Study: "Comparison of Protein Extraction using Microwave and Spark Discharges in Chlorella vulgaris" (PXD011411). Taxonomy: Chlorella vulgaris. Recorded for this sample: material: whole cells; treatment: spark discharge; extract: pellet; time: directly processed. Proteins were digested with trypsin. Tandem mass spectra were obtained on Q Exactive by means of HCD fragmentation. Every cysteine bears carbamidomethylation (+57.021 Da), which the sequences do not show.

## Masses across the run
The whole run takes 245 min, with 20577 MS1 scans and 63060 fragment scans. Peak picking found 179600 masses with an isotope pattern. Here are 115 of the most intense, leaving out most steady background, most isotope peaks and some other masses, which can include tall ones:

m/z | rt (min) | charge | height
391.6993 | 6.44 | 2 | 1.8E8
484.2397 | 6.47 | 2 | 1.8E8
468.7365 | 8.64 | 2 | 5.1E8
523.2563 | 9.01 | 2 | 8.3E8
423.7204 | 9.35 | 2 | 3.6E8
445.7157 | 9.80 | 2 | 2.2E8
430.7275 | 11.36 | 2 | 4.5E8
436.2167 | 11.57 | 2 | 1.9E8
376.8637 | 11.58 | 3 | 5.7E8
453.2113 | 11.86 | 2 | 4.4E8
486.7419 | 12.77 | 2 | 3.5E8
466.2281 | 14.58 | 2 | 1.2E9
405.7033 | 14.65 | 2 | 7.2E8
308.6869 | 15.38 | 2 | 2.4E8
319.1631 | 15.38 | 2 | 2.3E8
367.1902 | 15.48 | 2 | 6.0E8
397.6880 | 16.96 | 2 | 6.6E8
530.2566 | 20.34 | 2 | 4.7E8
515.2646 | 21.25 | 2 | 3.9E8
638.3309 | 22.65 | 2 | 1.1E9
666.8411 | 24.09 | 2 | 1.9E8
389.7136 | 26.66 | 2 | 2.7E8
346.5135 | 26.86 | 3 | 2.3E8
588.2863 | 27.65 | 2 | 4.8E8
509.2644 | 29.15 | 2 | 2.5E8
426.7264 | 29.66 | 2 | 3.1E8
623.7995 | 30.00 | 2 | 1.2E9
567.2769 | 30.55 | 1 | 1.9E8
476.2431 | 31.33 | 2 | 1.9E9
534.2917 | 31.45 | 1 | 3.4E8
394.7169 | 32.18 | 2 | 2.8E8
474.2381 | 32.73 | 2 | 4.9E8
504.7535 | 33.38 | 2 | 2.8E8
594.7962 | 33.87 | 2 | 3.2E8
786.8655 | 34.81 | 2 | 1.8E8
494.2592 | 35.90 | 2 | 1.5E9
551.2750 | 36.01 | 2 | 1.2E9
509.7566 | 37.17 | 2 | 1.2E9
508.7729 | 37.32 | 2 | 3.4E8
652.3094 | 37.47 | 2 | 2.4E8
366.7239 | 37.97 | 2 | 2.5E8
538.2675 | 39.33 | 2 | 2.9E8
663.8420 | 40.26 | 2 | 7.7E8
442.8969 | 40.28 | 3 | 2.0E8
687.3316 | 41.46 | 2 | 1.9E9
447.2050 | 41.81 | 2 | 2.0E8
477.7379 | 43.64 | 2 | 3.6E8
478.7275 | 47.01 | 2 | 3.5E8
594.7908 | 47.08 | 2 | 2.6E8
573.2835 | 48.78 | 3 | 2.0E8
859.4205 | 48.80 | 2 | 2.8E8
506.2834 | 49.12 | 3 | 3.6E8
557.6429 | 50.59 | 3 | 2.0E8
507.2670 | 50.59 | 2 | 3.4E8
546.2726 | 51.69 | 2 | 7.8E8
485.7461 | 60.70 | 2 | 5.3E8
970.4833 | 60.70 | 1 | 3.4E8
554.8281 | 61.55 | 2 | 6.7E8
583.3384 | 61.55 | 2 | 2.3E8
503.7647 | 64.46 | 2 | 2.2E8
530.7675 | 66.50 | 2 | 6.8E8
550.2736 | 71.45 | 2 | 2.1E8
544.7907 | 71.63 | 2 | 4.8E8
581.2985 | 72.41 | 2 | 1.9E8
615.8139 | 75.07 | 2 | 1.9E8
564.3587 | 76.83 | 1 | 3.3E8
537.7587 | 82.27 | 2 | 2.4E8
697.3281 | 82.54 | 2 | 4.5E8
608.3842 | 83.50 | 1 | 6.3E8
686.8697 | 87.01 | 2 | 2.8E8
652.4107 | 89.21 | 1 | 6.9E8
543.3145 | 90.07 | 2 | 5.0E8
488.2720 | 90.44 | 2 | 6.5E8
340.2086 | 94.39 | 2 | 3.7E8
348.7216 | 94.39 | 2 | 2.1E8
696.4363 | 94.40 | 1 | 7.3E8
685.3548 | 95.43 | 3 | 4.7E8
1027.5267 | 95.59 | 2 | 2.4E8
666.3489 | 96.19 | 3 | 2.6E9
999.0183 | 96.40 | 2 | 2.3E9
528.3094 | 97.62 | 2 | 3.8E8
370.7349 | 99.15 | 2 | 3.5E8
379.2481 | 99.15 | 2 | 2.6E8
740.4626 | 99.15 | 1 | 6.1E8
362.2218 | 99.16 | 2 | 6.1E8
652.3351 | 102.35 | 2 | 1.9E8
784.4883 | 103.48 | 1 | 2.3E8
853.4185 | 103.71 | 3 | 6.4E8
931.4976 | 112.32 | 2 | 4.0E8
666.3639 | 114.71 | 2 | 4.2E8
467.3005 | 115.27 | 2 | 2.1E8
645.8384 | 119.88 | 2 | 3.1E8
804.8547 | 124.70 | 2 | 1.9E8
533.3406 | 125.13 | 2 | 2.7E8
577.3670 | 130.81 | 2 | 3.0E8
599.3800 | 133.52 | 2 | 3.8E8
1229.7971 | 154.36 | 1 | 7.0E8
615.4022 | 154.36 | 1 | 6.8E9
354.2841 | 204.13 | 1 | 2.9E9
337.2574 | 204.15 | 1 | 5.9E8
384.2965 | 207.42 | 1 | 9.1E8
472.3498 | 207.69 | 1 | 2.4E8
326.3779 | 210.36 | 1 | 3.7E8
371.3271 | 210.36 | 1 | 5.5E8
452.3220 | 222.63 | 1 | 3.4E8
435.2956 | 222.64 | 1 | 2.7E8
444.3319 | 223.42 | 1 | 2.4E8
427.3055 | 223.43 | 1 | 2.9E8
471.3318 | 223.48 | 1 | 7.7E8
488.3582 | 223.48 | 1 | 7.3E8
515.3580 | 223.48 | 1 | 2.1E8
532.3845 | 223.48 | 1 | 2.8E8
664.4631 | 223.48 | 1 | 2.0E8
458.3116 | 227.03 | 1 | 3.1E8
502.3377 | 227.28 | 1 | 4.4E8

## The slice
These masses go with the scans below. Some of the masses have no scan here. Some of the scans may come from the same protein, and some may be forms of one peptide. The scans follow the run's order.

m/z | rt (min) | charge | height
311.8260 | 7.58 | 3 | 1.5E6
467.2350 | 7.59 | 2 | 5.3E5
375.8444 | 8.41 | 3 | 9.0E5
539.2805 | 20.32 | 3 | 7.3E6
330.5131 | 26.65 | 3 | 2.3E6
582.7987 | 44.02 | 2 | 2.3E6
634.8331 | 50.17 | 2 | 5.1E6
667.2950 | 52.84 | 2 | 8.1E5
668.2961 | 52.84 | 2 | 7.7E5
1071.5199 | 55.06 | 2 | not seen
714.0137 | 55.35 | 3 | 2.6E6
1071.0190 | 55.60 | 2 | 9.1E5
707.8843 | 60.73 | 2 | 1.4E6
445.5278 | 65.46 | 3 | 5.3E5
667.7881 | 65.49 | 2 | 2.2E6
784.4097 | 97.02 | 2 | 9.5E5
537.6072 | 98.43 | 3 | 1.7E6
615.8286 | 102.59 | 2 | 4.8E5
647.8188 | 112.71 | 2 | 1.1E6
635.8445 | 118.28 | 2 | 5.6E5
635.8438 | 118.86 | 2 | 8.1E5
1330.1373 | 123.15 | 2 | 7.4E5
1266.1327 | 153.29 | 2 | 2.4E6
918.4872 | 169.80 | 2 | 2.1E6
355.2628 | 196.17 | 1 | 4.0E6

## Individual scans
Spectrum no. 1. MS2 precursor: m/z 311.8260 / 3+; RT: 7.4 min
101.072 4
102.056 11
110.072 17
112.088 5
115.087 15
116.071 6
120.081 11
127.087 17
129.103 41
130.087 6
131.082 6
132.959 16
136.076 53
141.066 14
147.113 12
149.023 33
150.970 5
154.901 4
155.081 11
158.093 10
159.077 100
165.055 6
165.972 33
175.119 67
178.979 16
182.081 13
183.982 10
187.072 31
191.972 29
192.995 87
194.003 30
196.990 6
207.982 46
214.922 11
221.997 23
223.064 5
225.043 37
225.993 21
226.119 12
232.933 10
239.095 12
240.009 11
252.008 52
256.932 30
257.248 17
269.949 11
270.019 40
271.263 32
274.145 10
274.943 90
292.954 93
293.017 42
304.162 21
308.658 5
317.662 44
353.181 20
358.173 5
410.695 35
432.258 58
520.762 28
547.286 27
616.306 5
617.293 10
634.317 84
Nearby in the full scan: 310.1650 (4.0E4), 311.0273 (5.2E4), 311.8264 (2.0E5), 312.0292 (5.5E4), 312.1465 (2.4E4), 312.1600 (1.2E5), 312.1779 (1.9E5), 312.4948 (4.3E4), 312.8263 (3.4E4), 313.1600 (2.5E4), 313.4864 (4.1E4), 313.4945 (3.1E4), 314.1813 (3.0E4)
Likeliest peptide: IDASDKER
Estimated confidence: firm
Identified fragments: Imm-E (102.056) | Imm-R-NH3 (112.088) | y1-NH3 (158.093) | y1 (175.119) | y4(2+) (274.145) | y2 (304.162) | y5-H2O(2+) (308.658) | y5(2+) (317.662) | y6(2+) (353.181) | y7(2+) (410.695) | y3 (432.258) | y4 (547.286) | y5-H2O (616.306) | y5-NH3 (617.293) | y5 (634.317)

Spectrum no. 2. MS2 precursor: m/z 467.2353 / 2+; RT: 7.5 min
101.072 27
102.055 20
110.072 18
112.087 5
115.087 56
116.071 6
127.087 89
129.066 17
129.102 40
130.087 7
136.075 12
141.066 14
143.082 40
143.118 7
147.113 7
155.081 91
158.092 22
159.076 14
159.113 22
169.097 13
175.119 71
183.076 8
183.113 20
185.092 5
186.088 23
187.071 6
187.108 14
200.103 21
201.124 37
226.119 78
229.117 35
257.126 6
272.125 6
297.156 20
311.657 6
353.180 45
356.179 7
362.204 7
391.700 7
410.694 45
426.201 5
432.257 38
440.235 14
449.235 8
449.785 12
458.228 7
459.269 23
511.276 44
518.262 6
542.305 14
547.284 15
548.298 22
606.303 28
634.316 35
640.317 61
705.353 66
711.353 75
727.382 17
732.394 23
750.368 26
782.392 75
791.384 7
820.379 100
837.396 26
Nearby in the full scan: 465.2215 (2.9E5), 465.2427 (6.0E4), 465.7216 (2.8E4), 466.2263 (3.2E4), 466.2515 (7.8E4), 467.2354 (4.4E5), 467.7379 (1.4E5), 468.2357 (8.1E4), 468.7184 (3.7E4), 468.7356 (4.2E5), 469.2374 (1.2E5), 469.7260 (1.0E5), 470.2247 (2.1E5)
Same neutral mass as scan 1, in a different charge state and at about the same time. Recurring here: scan 1's y1, y3, y4, y5, y6(2+) and y7(2+).
Likeliest peptide: IDASDKER
Estimated confidence: firm
Identified fragments: Imm-E (102.055) | Imm-R-NH3 (112.087) | y1-NH3 (158.092) | y1 (175.119) | a2 (201.124) | b2 (229.117) | y6(2+) (353.180) | y7(2+) (410.694) | y3 (432.257) | parent-H2O(2+) (458.228) | y4 (547.284) | y5 (634.316) | y6 (705.353) | y7 (820.379)

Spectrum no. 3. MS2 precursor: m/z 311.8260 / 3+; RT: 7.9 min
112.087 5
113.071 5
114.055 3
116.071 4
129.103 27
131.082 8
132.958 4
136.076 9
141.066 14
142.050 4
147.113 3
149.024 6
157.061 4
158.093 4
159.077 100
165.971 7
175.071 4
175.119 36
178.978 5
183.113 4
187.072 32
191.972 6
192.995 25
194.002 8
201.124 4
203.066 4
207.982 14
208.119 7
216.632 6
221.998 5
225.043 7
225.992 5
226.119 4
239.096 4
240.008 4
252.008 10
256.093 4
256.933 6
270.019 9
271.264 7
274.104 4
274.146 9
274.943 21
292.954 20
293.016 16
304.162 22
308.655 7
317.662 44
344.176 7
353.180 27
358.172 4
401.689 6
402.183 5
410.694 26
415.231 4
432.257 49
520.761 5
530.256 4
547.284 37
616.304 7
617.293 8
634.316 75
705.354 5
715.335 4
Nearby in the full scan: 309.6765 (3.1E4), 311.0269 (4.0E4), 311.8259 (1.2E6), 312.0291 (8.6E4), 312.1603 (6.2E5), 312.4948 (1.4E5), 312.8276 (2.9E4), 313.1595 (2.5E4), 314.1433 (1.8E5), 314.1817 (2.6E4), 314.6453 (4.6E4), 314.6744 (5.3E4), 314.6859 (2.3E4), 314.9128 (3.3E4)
The same precursor as scan 1. Recurring here: that scan's y2, y3, y4, y4(2+), y5, y5(2+), y6(2+) and y7(2+).
Likeliest peptide: IDASDKER
Estimated confidence: firm
Identified fragments: Imm-R-NH3 (112.087) | internal-AS-CO (131.082) | internal-AS-H2O (141.066) | y1-NH3 (158.093) | internal-AS (159.077) | internal-SD-CO (175.071) | y1 (175.119) | internal-DA (187.072) | a2 (201.124) | internal-SD (203.066) | y3-NH3(2+) (208.119) | y3(2+) (216.632) | internal-DAS-H2O (256.093) | internal-DAS (274.104) | y4(2+) (274.146) | y2 (304.162) | y5-H2O(2+) (308.655) | y5(2+) (317.662) | y6-H2O(2+) (344.176) | y6(2+) (353.180) | y7-H2O(2+) (401.689) | y7-NH3(2+) (402.183) | y7(2+) (410.694) | y3-NH3 (415.231) | y3 (432.257) | y4-NH3 (530.256) | y4 (547.284) | y5-H2O (616.304) | y5-NH3 (617.293) | y5 (634.316) | y6 (705.354)

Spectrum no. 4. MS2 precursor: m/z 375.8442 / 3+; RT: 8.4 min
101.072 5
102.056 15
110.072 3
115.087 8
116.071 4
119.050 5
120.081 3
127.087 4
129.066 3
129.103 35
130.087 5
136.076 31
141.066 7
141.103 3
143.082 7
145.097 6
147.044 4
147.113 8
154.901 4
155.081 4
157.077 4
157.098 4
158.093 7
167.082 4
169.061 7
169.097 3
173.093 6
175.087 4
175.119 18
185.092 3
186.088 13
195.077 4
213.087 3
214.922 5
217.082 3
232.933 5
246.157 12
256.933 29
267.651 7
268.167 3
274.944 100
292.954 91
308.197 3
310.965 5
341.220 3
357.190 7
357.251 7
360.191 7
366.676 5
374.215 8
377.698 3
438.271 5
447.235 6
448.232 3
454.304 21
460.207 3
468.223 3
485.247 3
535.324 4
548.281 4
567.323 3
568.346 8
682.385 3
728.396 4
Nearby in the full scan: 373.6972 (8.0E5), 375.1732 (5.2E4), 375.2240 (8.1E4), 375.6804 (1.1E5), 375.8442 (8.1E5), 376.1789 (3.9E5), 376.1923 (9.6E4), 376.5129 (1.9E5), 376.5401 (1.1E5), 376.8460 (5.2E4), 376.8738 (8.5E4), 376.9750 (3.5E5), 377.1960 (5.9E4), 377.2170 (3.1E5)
Likeliest peptide: YKSEDEQAR
Estimated confidence: tentative
Identified fragments: Imm-Q (101.072) | Imm-E (102.056) | Imm-Y (136.076) | y1-NH3 (158.093) | y1 (175.119) | y2 (246.157) | y3-NH3 (357.190) | y3 (374.215) | y4-H2O (485.247)

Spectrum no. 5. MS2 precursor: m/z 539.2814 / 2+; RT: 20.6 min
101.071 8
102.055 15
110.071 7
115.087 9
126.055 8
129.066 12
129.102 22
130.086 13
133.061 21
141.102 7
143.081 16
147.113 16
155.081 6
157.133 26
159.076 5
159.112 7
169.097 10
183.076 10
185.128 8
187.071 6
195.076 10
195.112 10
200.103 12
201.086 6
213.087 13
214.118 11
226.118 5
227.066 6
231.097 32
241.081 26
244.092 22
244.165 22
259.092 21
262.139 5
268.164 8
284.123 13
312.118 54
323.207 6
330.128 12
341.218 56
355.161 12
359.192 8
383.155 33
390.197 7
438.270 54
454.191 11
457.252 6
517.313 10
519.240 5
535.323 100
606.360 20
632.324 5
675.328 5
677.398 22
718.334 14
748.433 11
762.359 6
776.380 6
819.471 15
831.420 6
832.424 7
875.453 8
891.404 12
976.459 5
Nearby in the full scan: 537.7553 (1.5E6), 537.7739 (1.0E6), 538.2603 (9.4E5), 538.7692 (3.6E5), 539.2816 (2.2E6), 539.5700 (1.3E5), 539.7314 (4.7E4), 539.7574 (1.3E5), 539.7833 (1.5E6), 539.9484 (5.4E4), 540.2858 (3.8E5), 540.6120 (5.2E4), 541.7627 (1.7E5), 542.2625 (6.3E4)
Likeliest peptide: EEELVHPPK
Estimated confidence: fair
Identified fragments: a1 (102.055) | Imm-H (110.071) | y1-H2O (129.102) | y1-NH3 (130.086) | y1 (147.113) | a2 (231.097) | b2-H2O (241.081) | y2 (244.165) | b2 (259.092) | y3-H2O (323.207) | y3 (341.218) | y7 (819.471)

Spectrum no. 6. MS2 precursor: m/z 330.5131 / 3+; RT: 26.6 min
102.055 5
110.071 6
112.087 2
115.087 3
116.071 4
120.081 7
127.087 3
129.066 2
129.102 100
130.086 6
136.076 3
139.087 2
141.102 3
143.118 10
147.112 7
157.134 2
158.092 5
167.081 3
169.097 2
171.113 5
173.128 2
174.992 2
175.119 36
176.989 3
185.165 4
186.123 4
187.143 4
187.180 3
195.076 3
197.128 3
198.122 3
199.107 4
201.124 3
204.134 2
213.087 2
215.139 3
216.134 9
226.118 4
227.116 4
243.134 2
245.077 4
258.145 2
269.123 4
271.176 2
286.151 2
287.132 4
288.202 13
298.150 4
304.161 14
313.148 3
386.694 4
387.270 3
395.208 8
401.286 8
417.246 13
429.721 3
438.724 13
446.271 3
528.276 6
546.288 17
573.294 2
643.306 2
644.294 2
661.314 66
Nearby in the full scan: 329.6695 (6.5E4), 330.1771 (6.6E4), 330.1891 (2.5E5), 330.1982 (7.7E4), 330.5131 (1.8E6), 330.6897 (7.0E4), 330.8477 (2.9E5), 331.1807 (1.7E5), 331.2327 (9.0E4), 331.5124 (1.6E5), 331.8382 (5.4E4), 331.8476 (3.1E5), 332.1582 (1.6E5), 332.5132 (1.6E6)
Likeliest peptide: LSKDEIER
Estimated confidence: firm
Identified fragments: Imm-E (102.055) | Imm-R-NH3 (112.087) | y1-NH3 (158.092) | a2 (173.128) | y1 (175.119) | internal-SK-H2O (198.122) | b2 (201.124) | internal-EI-CO (215.139) | internal-SK (216.134) | internal-EI (243.134) | internal-DE (245.077) | y2-H2O (286.151) | y2-NH3 (287.132) | y2 (304.161) | y6-NH3(2+) (386.694) | y6(2+) (395.208) | y3 (417.246) | y7-H2O(2+) (429.721) | y7(2+) (438.724) | y4-H2O (528.276) | y4 (546.288) | y5-H2O (643.306) | y5-NH3 (644.294) | y5 (661.314)

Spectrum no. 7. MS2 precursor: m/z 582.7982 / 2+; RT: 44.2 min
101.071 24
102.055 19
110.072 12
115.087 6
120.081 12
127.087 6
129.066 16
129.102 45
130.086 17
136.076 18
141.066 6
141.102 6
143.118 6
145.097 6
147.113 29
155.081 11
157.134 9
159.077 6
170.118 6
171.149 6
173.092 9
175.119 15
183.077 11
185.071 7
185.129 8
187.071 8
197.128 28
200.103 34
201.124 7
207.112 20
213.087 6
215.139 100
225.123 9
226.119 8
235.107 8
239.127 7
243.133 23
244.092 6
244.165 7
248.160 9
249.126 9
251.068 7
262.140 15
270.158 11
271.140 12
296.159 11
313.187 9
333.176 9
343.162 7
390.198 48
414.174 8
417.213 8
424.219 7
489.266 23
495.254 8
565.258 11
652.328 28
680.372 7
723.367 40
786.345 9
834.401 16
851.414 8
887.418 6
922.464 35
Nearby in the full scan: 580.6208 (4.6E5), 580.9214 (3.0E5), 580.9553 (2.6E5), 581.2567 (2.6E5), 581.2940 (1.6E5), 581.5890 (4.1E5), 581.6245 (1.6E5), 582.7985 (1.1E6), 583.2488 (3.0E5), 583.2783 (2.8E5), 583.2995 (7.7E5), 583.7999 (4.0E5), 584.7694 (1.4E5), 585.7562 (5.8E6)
Likeliest peptide: EIAQAYVGADK
Estimated confidence: firm
Identified fragments: Imm-Q (101.071) | a1 (102.055) | internal-GA (129.066) | y1-H2O (129.102) | y1-NH3 (130.086) | Imm-Y (136.076) | y1 (147.113) | internal-IA-CO (157.134) | internal-AD-CO (159.077) | internal-IA (185.129) | internal-AD (187.071) | internal-AQ (200.103) | internal-AY-CO (207.112) | a2 (215.139) | b2-H2O (225.123) | internal-AY (235.107) | b2 (243.133) | internal-GAD (244.092) | y2 (262.140) | internal-AQA (271.140) | b3-H2O (296.159) | internal-IAQ (313.187) | y3 (333.176) | internal-VGAD (343.162) | y4 (390.198) | y8-H2O(2+) (417.213) | b4-H2O (424.219) | y5 (489.266) | b5-H2O (495.254) | y6 (652.328) | y7 (723.367) | y8-NH3 (834.401) | y9 (922.464)

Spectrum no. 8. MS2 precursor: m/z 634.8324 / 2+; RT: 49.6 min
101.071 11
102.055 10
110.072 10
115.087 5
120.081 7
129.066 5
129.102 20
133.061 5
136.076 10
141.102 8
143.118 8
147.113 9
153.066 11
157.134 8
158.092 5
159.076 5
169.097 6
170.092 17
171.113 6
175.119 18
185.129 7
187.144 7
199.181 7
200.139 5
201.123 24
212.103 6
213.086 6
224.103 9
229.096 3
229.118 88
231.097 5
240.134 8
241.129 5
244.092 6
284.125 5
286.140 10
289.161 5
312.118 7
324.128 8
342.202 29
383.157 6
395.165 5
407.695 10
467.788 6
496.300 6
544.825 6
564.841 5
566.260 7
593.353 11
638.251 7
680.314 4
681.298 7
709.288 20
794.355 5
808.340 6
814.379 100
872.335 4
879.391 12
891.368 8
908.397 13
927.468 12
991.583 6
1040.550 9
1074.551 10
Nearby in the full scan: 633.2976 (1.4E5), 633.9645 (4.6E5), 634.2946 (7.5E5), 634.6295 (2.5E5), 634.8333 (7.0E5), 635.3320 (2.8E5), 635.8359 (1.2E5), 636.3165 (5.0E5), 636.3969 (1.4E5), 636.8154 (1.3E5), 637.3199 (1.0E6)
Likeliest peptide: VEIIPNEQGNR
Estimated confidence: firm
Identified fragments: Imm-Q (101.071) | Imm-E (102.055) | y1-NH3 (158.092) | y1 (175.119) | a2 (201.123) | internal-PN (212.103) | b2 (229.118) | internal-NE (244.092) | y2 (289.161) | b3 (342.202) | y7(2+) (407.695) | y7 (814.379) | y8 (927.468) | y9 (1040.550)
Looks chimeric with: ADHAGEGAIGINNNNYNR, charge 3, m/z 633.96; its peaks: b3 (324.128) | b4 (395.165) | b7 (638.251) | y5 (680.314) | b8 (709.288) | y6 (794.355) | b10 (879.391) | y7 (908.397)

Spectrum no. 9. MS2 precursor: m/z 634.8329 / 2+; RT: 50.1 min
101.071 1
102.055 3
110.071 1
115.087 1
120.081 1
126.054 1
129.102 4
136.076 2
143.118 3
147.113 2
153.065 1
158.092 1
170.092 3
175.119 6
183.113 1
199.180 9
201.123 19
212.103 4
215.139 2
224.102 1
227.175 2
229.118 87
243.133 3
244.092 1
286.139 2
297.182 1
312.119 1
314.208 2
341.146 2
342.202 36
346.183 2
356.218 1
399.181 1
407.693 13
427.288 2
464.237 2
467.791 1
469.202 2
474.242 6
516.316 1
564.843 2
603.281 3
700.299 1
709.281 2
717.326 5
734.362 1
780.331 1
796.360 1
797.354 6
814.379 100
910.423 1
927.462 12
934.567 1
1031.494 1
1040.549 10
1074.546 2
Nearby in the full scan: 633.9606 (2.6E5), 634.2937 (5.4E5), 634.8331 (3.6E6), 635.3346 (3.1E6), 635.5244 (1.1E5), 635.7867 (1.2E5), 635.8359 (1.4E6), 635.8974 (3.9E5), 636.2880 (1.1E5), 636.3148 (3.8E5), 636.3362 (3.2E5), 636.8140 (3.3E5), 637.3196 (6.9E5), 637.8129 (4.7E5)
Same precursor as scan 8. Shared peaks include scan 8's b2, b3, y1, y7, y7(2+), y8 and y9.
Likeliest peptide: VEIIPNEQGNR
Estimated confidence: firm
Identified fragments: Imm-Q (101.071) | Imm-E (102.055) | y1-NH3 (158.092) | y1 (175.119) | internal-II-CO (199.180) | a2 (201.123) | internal-PN (212.103) | internal-EI-CO (215.139) | internal-II (227.175) | b2 (229.118) | internal-EI (243.133) | internal-NE (244.092) | a3 (314.208) | internal-PNE (341.146) | b3 (342.202) | y3 (346.183) | internal-EII (356.218) | y7-NH3(2+) (399.181) | y7(2+) (407.693) | y8(2+) (464.237) | internal-PNEQ (469.202) | y4 (474.242) | y5 (603.281) | y6-NH3 (700.299) | y6 (717.326) | y7-NH3 (797.354) | y7 (814.379) | y8 (927.462) | y9 (1040.549)

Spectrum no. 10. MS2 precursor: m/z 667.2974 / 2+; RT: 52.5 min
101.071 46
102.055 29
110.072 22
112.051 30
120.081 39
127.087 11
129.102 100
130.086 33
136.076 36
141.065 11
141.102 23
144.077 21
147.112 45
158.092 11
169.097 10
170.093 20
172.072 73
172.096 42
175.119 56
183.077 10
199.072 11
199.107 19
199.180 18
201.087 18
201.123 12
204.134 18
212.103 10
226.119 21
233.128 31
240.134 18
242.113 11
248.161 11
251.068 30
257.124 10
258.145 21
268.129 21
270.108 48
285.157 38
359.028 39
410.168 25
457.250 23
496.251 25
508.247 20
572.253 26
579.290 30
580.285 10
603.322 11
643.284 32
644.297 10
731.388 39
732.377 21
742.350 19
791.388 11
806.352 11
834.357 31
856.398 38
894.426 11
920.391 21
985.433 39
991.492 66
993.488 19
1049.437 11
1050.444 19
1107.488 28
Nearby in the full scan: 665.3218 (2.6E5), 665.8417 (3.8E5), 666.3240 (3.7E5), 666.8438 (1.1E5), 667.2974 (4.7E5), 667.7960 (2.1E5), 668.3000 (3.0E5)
Likeliest peptide: NGLENYAYSM[Oxidation]R
Estimated confidence: good
Identified fragments: Imm-E (102.055) | Imm-Y (136.076) | a2 (144.077) | y1-NH3 (158.092) | b2 (172.072) | y1 (175.119) | b3-NH3 (268.129) | b3 (285.157) | y4 (572.253) | y5-CH4SO (579.290) | y5 (643.284) | y6-CH4SO (742.350) | y6 (806.352) | y7-CH4SO (856.398) | y7 (920.391) | y8-CH4SO (985.433) | y8 (1049.437)

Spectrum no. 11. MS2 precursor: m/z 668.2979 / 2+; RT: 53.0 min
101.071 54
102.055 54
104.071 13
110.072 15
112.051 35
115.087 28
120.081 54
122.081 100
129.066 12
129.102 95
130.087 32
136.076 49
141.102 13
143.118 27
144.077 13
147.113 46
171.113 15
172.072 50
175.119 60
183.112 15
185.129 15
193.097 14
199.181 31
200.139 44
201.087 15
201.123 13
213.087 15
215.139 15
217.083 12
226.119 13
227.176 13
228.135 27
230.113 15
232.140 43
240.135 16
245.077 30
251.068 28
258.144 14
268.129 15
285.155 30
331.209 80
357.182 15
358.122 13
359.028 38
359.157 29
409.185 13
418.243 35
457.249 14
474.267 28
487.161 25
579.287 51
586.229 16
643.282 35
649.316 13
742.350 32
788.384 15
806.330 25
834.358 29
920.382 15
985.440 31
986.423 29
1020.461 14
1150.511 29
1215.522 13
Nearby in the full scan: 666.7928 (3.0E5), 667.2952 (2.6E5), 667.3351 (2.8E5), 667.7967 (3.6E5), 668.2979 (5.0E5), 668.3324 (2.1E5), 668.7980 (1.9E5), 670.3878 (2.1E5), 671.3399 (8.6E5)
Likeliest peptide: NGLENYAYSM[Oxidation]R selected as M+2
Estimated confidence: fair
Identified fragments: Imm-E (102.055) | Imm-Y (136.076) | a2 (144.077) | b2 (172.072) | y1 (175.119) | b3-NH3 (268.129) | b3 (285.155) | y3 (409.185) | y5-CH4SO (579.287) | y5 (643.282) | y6-CH4SO (742.350) | y7 (920.382) | y8-CH4SO (985.440)

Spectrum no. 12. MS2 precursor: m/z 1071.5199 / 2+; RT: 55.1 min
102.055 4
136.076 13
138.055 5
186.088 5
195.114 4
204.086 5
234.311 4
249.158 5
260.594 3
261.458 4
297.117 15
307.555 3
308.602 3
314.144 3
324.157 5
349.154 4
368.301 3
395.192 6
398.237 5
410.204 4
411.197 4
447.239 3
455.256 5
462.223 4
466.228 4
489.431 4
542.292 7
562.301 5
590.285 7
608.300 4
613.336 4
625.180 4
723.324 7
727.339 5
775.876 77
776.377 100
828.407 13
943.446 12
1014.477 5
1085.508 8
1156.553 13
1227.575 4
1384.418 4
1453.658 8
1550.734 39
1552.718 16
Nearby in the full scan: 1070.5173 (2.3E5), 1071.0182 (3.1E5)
Likeliest peptide: LYQGGAPPEAAAADSGAASGPGPK selected as M+2
Estimated confidence: firm
Identified fragments: Imm-E (102.055) | Imm-Y (136.076) | internal-QG (186.088) | a2 (249.158) | internal-QGGA (314.144) | internal-APPE (395.192) | y4 (398.237) | y5 (455.256) | b4 (462.223) | internal-PPEAA (466.228) | y6 (542.292) | b6 (590.285) | y7 (613.336) | y17(2+) (727.339) | y18(2+) (775.876) | y18(2+) isotope (776.377) | y10 (828.407) | y11 (943.446) | y12 (1014.477) | y13 (1085.508) | y14 (1156.553) | y15 (1227.575) | y17 (1453.658) | y18 (1550.734)

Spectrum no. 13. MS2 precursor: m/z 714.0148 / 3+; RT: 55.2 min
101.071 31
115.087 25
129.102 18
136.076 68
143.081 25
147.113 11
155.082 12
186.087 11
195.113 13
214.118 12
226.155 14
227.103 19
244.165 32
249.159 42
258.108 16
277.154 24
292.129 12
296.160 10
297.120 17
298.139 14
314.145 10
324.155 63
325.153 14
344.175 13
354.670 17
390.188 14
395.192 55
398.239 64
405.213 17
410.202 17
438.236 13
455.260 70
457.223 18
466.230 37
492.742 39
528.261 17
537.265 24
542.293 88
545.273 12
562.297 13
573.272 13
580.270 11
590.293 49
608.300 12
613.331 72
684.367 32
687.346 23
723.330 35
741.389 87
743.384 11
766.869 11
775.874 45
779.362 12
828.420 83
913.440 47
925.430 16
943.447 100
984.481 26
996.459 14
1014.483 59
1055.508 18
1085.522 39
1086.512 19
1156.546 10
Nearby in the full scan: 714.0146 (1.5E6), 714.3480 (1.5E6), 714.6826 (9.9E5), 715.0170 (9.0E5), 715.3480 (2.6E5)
Likeliest peptide: LYQGGAPPEAAAADSGAASGPGPK
Estimated confidence: firm
Identified fragments: Imm-Q (101.071) | internal-AA-CO (115.087) | y1-H2O (129.102) | Imm-Y (136.076) | internal-AA (143.081) | y1 (147.113) | internal-GP (155.082) | internal-QG (186.087) | internal-PP (195.113) | internal-AAA (214.118) | y2-H2O (226.155) | internal-PE (227.103) | y2 (244.165) | a2 (249.159) | internal-AAD (258.108) | b2 (277.154) | internal-YQ (292.129) | internal-PEA (298.139) | internal-QGGA (314.145) | internal-PPE (324.155) | internal-APPE (395.192) | y4 (398.239) | b3 (405.213) | y5-NH3 (438.236) | y5 (455.260) | internal-PPEAA (466.230) | internal-PPEAAA (537.265) | y6 (542.293) | a6 (562.297) | b6-NH3 (573.272) | b6 (590.293) | y7 (613.331) | y8 (684.367) | b7 (687.346) | y9 (741.389) | y18-H2O(2+) (766.869) | y18(2+) (775.874) | y10 (828.420) | b9 (913.440) | y11-H2O (925.430) | y11 (943.447) | b10 (984.481) | y12 (1014.483) | b11 (1055.508) | y13 (1085.522)

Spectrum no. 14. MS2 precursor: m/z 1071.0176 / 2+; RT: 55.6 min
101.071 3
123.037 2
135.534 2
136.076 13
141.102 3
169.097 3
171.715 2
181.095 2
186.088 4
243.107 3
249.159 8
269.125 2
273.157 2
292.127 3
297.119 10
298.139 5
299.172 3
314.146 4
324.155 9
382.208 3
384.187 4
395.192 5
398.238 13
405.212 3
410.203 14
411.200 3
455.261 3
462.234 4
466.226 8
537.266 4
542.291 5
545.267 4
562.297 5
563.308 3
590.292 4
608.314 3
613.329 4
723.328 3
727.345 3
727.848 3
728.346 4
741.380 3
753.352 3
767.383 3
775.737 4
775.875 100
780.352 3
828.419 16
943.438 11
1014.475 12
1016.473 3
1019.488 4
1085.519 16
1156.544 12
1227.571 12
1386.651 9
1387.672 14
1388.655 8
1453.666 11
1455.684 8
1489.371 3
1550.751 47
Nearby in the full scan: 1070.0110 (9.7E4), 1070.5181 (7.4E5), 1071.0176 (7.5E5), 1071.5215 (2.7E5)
Likeliest peptide: LYQGGAPPEAAAADSGAASGPGPK selected as M+1
Estimated confidence: firm
Identified fragments: Imm-Q (101.071) | Imm-Y (136.076) | internal-AP-CO (141.102) | internal-AP (169.097) | internal-QG (186.088) | internal-QGG (243.107) | a2 (249.159) | internal-YQ (292.127) | internal-PEA (298.139) | internal-QGGA (314.146) | internal-PPE (324.155) | internal-APPE (395.192) | y4 (398.238) | b3 (405.212) | y5 (455.261) | b4 (462.234) | internal-PPEAA (466.226) | internal-PPEAAA (537.266) | y6 (542.291) | a6 (562.297) | b6 (590.292) | y7 (613.329) | y17(2+) (727.345) | y17(2+) isotope (727.848) | y17(2+) 2nd isotope (728.346) | y9 (741.380) | b8-NH3 (767.383) | y18(2+) (775.875) | y10 (828.419) | y11 (943.438) | y12 (1014.475) | y13 (1085.519) | y14 (1156.544) | y17 (1453.666) | y18 (1550.751)

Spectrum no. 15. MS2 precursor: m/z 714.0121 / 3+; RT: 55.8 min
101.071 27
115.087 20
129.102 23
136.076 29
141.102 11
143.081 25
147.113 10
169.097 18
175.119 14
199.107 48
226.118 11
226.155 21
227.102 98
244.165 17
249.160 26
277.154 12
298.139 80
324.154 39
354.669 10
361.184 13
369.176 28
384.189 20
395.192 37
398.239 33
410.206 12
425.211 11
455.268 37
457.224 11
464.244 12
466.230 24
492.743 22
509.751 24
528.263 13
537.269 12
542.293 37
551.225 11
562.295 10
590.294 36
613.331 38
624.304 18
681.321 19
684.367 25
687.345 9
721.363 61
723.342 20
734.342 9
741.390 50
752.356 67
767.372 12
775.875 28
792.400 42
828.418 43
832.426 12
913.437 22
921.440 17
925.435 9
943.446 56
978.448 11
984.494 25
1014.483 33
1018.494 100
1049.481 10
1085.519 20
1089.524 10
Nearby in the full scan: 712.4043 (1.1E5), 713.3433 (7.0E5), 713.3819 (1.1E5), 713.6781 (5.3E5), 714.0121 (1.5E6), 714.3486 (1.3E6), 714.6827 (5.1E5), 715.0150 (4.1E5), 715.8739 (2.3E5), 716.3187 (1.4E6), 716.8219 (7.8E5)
The same precursor as scan 13. Shared peaks include that scan's y7, y8, y9, y10, y11, y12, y13 and y18(2+).
Likeliest peptide: LYQGGAPPEAAAADSGAASGPGPK
Estimated confidence: firm
Identified fragments: Imm-Q (101.071) | y1-H2O (129.102) | Imm-Y (136.076) | y1 (147.113) | internal-GAP (226.118) | y2-H2O (226.155) | y2 (244.165) | a2 (249.160) | b2 (277.154) | internal-PEA (298.139) | internal-PPE (324.154) | internal-PEAA (369.176) | internal-APPE (395.192) | y4 (398.239) | internal-PPEAA (466.230) | internal-PPEAAA (537.269) | y6 (542.293) | a6 (562.295) | b6 (590.294) | y7 (613.331) | y8 (684.367) | b7 (687.345) | y9 (741.390) | b8-NH3 (767.372) | y18(2+) (775.875) | y10 (828.418) | b9 (913.437) | y11-H2O (925.435) | y11 (943.446) | y12 (1014.483) | y13 (1085.519)

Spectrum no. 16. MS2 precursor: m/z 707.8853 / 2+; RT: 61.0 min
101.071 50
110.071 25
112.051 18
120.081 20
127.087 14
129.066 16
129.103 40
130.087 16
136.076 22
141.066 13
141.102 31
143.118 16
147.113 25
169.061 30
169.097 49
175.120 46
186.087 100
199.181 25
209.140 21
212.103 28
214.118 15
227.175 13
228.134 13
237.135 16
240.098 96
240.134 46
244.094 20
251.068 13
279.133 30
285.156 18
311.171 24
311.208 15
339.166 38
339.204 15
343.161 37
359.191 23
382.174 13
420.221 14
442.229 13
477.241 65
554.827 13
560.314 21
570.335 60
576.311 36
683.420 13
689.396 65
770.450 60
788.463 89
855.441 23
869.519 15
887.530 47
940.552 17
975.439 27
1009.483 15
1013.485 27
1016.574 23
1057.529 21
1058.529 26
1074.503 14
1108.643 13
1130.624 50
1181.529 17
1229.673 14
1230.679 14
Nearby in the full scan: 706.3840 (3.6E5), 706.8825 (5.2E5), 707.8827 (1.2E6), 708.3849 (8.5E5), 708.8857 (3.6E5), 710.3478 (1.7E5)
Likeliest peptide: GQVNEVVLVGGSTR
Estimated confidence: firm
Identified fragments: Imm-Q (101.071) | b2-NH3 (169.061) | y1 (175.120) | b2 (186.087) | internal-VGG (214.118) | b3 (285.156) | internal-VNE (343.161) | b4-NH3 (382.174) | y4 (420.221) | internal-VNEV (442.229) | y5 (477.241) | y6 (576.311) | y7 (689.396) | y8-H2O (770.450) | y8 (788.463) | y9-H2O (869.519) | y9 (887.530) | y10 (1016.574) | y11 (1130.624) | y12 (1229.673) | y12 isotope (1230.679)

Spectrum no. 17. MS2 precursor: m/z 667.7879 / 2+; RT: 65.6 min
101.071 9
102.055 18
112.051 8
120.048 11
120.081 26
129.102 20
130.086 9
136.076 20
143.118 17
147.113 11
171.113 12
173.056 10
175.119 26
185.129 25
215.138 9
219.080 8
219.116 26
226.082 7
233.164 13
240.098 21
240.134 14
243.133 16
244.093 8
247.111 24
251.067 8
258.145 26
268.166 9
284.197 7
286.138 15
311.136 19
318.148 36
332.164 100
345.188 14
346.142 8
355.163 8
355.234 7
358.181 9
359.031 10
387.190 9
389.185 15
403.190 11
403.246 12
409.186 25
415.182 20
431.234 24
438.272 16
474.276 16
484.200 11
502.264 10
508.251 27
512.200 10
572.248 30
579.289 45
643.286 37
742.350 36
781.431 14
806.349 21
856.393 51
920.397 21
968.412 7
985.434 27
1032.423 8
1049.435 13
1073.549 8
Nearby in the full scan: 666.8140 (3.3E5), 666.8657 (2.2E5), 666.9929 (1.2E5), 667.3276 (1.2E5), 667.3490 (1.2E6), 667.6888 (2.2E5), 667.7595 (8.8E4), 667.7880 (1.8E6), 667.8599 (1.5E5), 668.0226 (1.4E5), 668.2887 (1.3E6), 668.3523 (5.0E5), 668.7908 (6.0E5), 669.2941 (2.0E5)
Relative to scan 10, this peptide measures about 0.98 Da heavier. Shared peaks include scan 10's y1, y4, y5, y6, y7 and y8. Shifted by that mass: that scan's b2 to 173.056, b3 to 286.138.
Likeliest peptide: N[Deamidated]GLENYAYSM[Oxidation]R
Estimated confidence: firm
Identified fragments: Imm-E (102.055) | Imm-Y (136.076) | b2 (173.056) | y1 (175.119) | a3 (258.145) | b3 (286.138) | y3-CH4SO (345.188) | a4 (387.190) | y3 (409.186) | b4 (415.182) | y4-CH4SO (508.251) | b5-NH3 (512.200) | y4 (572.248) | y5-CH4SO (579.289) | y5 (643.286) | y6-CH4SO (742.350) | y6 (806.349) | y7-CH4SO (856.393) | y7 (920.397) | y8-CH4SO (985.434) | y8 (1049.435)

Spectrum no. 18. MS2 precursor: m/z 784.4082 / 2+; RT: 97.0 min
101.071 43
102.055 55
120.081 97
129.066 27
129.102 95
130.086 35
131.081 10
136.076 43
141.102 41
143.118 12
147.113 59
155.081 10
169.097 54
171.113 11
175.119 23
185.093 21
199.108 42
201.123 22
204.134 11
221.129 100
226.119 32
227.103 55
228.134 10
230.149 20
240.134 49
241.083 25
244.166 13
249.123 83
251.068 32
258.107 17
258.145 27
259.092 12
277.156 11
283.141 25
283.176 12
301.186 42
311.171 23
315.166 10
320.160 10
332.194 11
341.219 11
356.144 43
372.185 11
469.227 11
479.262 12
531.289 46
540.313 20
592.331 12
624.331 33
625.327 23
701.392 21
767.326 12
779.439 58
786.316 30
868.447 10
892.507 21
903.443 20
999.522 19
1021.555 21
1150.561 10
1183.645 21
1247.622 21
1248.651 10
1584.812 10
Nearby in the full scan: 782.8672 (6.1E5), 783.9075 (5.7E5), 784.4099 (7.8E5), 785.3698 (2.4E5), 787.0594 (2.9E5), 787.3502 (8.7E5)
Likeliest peptide: TFAPEEISSM[Oxidation]VLVK selected as M+1
Estimated confidence: good
Identified fragments: Imm-E (102.055) | Imm-F (120.081) | y1-H2O (129.102) | y1-NH3 (130.086) | y1 (147.113) | a2 (221.129) | b2 (249.123) | b3 (320.160) | internal-PEE (356.144) | internal-PEEI (469.227) | y11-CH4SO(2+) (592.331) | y11(2+) (624.331) | y7 (779.439) | y9 (1021.555)

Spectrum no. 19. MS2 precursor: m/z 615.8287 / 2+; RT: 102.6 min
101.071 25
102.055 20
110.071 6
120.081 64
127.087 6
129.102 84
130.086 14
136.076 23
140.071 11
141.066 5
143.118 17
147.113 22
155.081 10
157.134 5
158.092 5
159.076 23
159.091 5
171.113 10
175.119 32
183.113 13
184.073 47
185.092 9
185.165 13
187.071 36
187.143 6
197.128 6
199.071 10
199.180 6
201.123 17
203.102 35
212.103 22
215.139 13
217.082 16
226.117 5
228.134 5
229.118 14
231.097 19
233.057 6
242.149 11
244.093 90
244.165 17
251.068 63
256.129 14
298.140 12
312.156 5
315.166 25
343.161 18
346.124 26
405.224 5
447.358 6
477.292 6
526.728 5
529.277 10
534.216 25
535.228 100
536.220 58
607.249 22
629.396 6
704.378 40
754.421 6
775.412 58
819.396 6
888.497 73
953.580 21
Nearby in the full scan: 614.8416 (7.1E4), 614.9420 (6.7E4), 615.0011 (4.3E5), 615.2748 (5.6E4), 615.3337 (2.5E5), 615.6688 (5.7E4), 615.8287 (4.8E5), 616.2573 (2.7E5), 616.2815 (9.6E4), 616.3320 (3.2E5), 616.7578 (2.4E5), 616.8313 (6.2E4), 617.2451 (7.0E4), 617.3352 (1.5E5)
Likeliest peptide: DAGVIAGLEVMR
Estimated confidence: firm
Identified fragments: Imm-E (102.055) | y1-NH3 (158.092) | a2 (159.076) | y1 (175.119) | b2 (187.071) | internal-AGV (228.134) | internal-IAG (242.149) | b3 (244.093) | a4 (315.166) | b4 (343.161) | y3 (405.224) | y6 (704.378) | y7 (775.412) | y8 (888.497)

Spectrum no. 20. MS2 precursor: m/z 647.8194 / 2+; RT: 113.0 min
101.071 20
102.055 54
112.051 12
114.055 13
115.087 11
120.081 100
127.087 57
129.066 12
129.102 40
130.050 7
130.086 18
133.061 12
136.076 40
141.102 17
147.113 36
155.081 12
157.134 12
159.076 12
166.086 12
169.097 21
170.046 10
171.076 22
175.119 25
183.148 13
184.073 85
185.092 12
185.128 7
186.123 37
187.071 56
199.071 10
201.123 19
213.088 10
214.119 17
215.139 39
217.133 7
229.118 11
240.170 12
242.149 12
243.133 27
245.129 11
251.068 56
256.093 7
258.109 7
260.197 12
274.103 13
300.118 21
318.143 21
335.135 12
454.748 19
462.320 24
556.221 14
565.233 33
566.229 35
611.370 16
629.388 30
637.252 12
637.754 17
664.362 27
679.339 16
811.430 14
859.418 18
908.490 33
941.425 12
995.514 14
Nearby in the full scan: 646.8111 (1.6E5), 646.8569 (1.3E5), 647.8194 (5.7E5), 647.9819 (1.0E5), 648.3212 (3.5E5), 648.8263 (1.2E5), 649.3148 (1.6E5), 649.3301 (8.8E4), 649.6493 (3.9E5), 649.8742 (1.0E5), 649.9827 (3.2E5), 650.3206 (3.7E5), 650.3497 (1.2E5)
Likeliest peptide: [Acetyl]-AGESPFFQELK
Estimated confidence: firm
Identified fragments: Imm-Q (101.071) | Imm-E (102.055) | b1 (114.055) | Imm-F (120.081) | y1-H2O (129.102) | y1-NH3 (130.086) | y1 (147.113) | b2 (171.076) | internal-GES-H2O (256.093) | y2 (260.197) | internal-GES (274.103) | b3 (300.118) | y7(2+) (454.748) | y5 (664.362) | y6 (811.430) | y7 (908.490) | y8 (995.514)

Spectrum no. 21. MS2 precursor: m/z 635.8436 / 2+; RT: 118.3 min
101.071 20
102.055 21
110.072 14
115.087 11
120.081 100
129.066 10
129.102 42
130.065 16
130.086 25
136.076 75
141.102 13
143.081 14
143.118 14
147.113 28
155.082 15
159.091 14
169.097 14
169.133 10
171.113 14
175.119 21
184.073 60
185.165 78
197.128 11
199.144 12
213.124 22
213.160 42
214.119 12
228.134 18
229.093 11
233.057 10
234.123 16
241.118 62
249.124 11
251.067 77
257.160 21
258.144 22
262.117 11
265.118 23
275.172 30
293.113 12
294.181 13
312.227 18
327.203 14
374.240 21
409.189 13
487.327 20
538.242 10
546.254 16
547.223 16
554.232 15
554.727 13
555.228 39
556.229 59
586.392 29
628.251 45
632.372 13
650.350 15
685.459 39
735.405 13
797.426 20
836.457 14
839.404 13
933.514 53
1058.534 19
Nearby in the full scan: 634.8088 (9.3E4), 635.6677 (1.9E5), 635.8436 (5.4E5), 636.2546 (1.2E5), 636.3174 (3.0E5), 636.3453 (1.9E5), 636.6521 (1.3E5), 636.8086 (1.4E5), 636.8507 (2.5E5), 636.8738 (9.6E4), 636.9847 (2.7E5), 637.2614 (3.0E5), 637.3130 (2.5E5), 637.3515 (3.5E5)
Likeliest peptide: LVNFFVQEFK
Estimated confidence: firm
Identified fragments: Imm-Q (101.071) | Imm-E (102.055) | Imm-F (120.081) | y1-H2O (129.102) | y1-NH3 (130.086) | y1 (147.113) | a2 (185.165) | b2 (213.160) | y2 (294.181) | b3 (327.203) | internal-NFF (409.189) | y5 (650.350) | y6 (797.426) | y8 (1058.534)

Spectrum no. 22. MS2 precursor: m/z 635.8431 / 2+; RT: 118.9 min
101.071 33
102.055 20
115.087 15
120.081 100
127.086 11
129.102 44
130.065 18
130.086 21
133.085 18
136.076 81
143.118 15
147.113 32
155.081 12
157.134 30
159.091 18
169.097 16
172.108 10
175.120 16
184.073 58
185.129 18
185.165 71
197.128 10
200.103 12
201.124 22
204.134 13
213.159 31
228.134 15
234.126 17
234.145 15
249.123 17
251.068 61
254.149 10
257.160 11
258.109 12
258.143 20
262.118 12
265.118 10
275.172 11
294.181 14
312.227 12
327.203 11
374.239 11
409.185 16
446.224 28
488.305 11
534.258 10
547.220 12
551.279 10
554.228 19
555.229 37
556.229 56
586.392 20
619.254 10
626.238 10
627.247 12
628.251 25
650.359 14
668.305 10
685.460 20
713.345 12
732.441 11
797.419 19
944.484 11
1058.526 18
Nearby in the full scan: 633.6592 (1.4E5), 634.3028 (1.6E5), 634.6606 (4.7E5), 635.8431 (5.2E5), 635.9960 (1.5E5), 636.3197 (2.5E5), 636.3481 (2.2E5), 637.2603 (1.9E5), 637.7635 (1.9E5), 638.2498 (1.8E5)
The same precursor as scan 21. Recurring here: that scan's b2, b3, y1, y2, y6 and y8.
Likeliest peptide: LVNFFVQEFK
Estimated confidence: firm
Identified fragments: Imm-Q (101.071) | Imm-E (102.055) | Imm-F (120.081) | y1-H2O (129.102) | y1-NH3 (130.086) | y1 (147.113) | a2 (185.165) | b2 (213.159) | y2 (294.181) | b3 (327.203) | internal-NFF (409.185) | y4-NH3 (534.258) | y4 (551.279) | y6 (797.419) | y7 (944.484) | y8 (1058.526)

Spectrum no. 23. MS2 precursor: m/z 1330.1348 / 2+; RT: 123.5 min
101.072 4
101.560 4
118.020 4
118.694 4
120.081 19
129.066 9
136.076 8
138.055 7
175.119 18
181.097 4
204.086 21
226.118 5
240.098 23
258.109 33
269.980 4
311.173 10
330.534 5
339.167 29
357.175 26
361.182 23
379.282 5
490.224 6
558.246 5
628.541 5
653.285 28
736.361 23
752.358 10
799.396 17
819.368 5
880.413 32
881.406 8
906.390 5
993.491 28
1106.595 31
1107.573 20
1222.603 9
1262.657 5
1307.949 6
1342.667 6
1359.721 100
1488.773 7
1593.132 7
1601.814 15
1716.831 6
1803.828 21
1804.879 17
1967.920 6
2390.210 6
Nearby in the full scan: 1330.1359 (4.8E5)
Likeliest peptide: EQVFSTYSDDQPGVLIQVYEGER
Estimated confidence: good
Identified fragments: Imm-Q (101.072) | Imm-F (120.081) | Imm-Y (136.076) | y1 (175.119) | internal-QP (226.118) | b2-H2O (240.098) | b2 (258.109) | b3-H2O (339.167) | b3 (357.175) | y3 (361.182) | y4 (490.224) | y5 (653.285) | y6 (752.358) | y7 (880.413) | y8 (993.491) | y9 (1106.595) | y11 (1262.657) | y12 (1359.721) | y16 (1804.879) | y17 (1967.920)

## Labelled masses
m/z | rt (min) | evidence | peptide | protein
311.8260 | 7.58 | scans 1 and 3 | IDASDKER | Heat shock protein 70 (A9XHZ1)
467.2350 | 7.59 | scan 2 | IDASDKER | Heat shock protein 70 (A9XHZ1)
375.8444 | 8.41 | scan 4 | YKSEDEQAR (uncertain) | Heat shock protein 70 (A9XHZ1), if the peptide is right
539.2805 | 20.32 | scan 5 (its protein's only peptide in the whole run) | EEELVHPPK (uncertain) | galactinol--sucrose galactosyltransferase (A0A9D4TWV2), if the peptide is right (rests on one peptide)
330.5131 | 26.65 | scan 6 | LSKDEIER | Heat shock protein 70 (A9XHZ1)
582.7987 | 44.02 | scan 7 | EIAQAYVGADK | Heat shock protein 70 (A9XHZ1)
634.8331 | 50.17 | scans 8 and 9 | VEIIPNEQGNR | Heat shock protein 70 (A9XHZ1)
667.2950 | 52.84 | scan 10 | NGLENYAYSM[Oxidation]R | Heat shock protein 70 (A9XHZ1)
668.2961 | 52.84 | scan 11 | NGLENYAYSM[Oxidation]R selected as M+2 (uncertain) | Heat shock protein 70 (A9XHZ1), if the peptide is right
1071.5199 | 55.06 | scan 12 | LYQGGAPPEAAAADSGAASGPGPK selected as M+2 | Heat shock protein 70 (A9XHZ1)
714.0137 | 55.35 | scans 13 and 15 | LYQGGAPPEAAAADSGAASGPGPK | Heat shock protein 70 (A9XHZ1)
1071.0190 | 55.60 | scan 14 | LYQGGAPPEAAAADSGAASGPGPK selected as M+1 | Heat shock protein 70 (A9XHZ1)
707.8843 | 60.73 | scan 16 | GQVNEVVLVGGSTR | Heat shock protein 70 (A9XHZ1)
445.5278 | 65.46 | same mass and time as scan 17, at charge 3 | N[Deamidated]GLENYAYSM[Oxidation]R | Heat shock protein 70 (A9XHZ1)
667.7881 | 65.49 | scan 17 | N[Deamidated]GLENYAYSM[Oxidation]R | Heat shock protein 70 (A9XHZ1)
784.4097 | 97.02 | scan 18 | TFAPEEISSM[Oxidation]VLVK selected as M+1 | Heat shock protein 70 (A9XHZ1)
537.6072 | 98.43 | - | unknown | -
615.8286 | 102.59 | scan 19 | DAGVIAGLEVMR | Heat shock protein 70 (A9XHZ1)
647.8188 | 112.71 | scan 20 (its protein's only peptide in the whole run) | [Acetyl]-AGESPFFQELK | 3-deoxy-8-phosphooctulonate synthase (A0A9D4TQD4) (rests on one peptide)
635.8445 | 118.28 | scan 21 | LVNFFVQEFK | Heat shock protein 70 (A9XHZ1)
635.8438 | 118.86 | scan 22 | LVNFFVQEFK | Heat shock protein 70 (A9XHZ1)
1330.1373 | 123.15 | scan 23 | EQVFSTYSDDQPGVLIQVYEGER | Heat shock protein 70 (A9XHZ1) (or a close relative)
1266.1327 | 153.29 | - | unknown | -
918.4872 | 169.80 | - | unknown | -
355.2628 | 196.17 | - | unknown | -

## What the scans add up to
- Scans 1, 2, 3, 6, 7, 8, 9, 10, 12, 13, 14, 15, 16, 17, 18, 19, 21, 22 and 23: 11 peptides of Heat shock protein 70 (D9Q98_002598, A9XHZ1). These scans cover residues 25-35, 113-126, 129-139, 162-173, 241-250, 333-346, 429-451, 514-521, 544-554, 566-573 and 614-637 of its 642 residues. 1 of the peptides could also come from a close relative. Scans 4 and 11 may belong here too.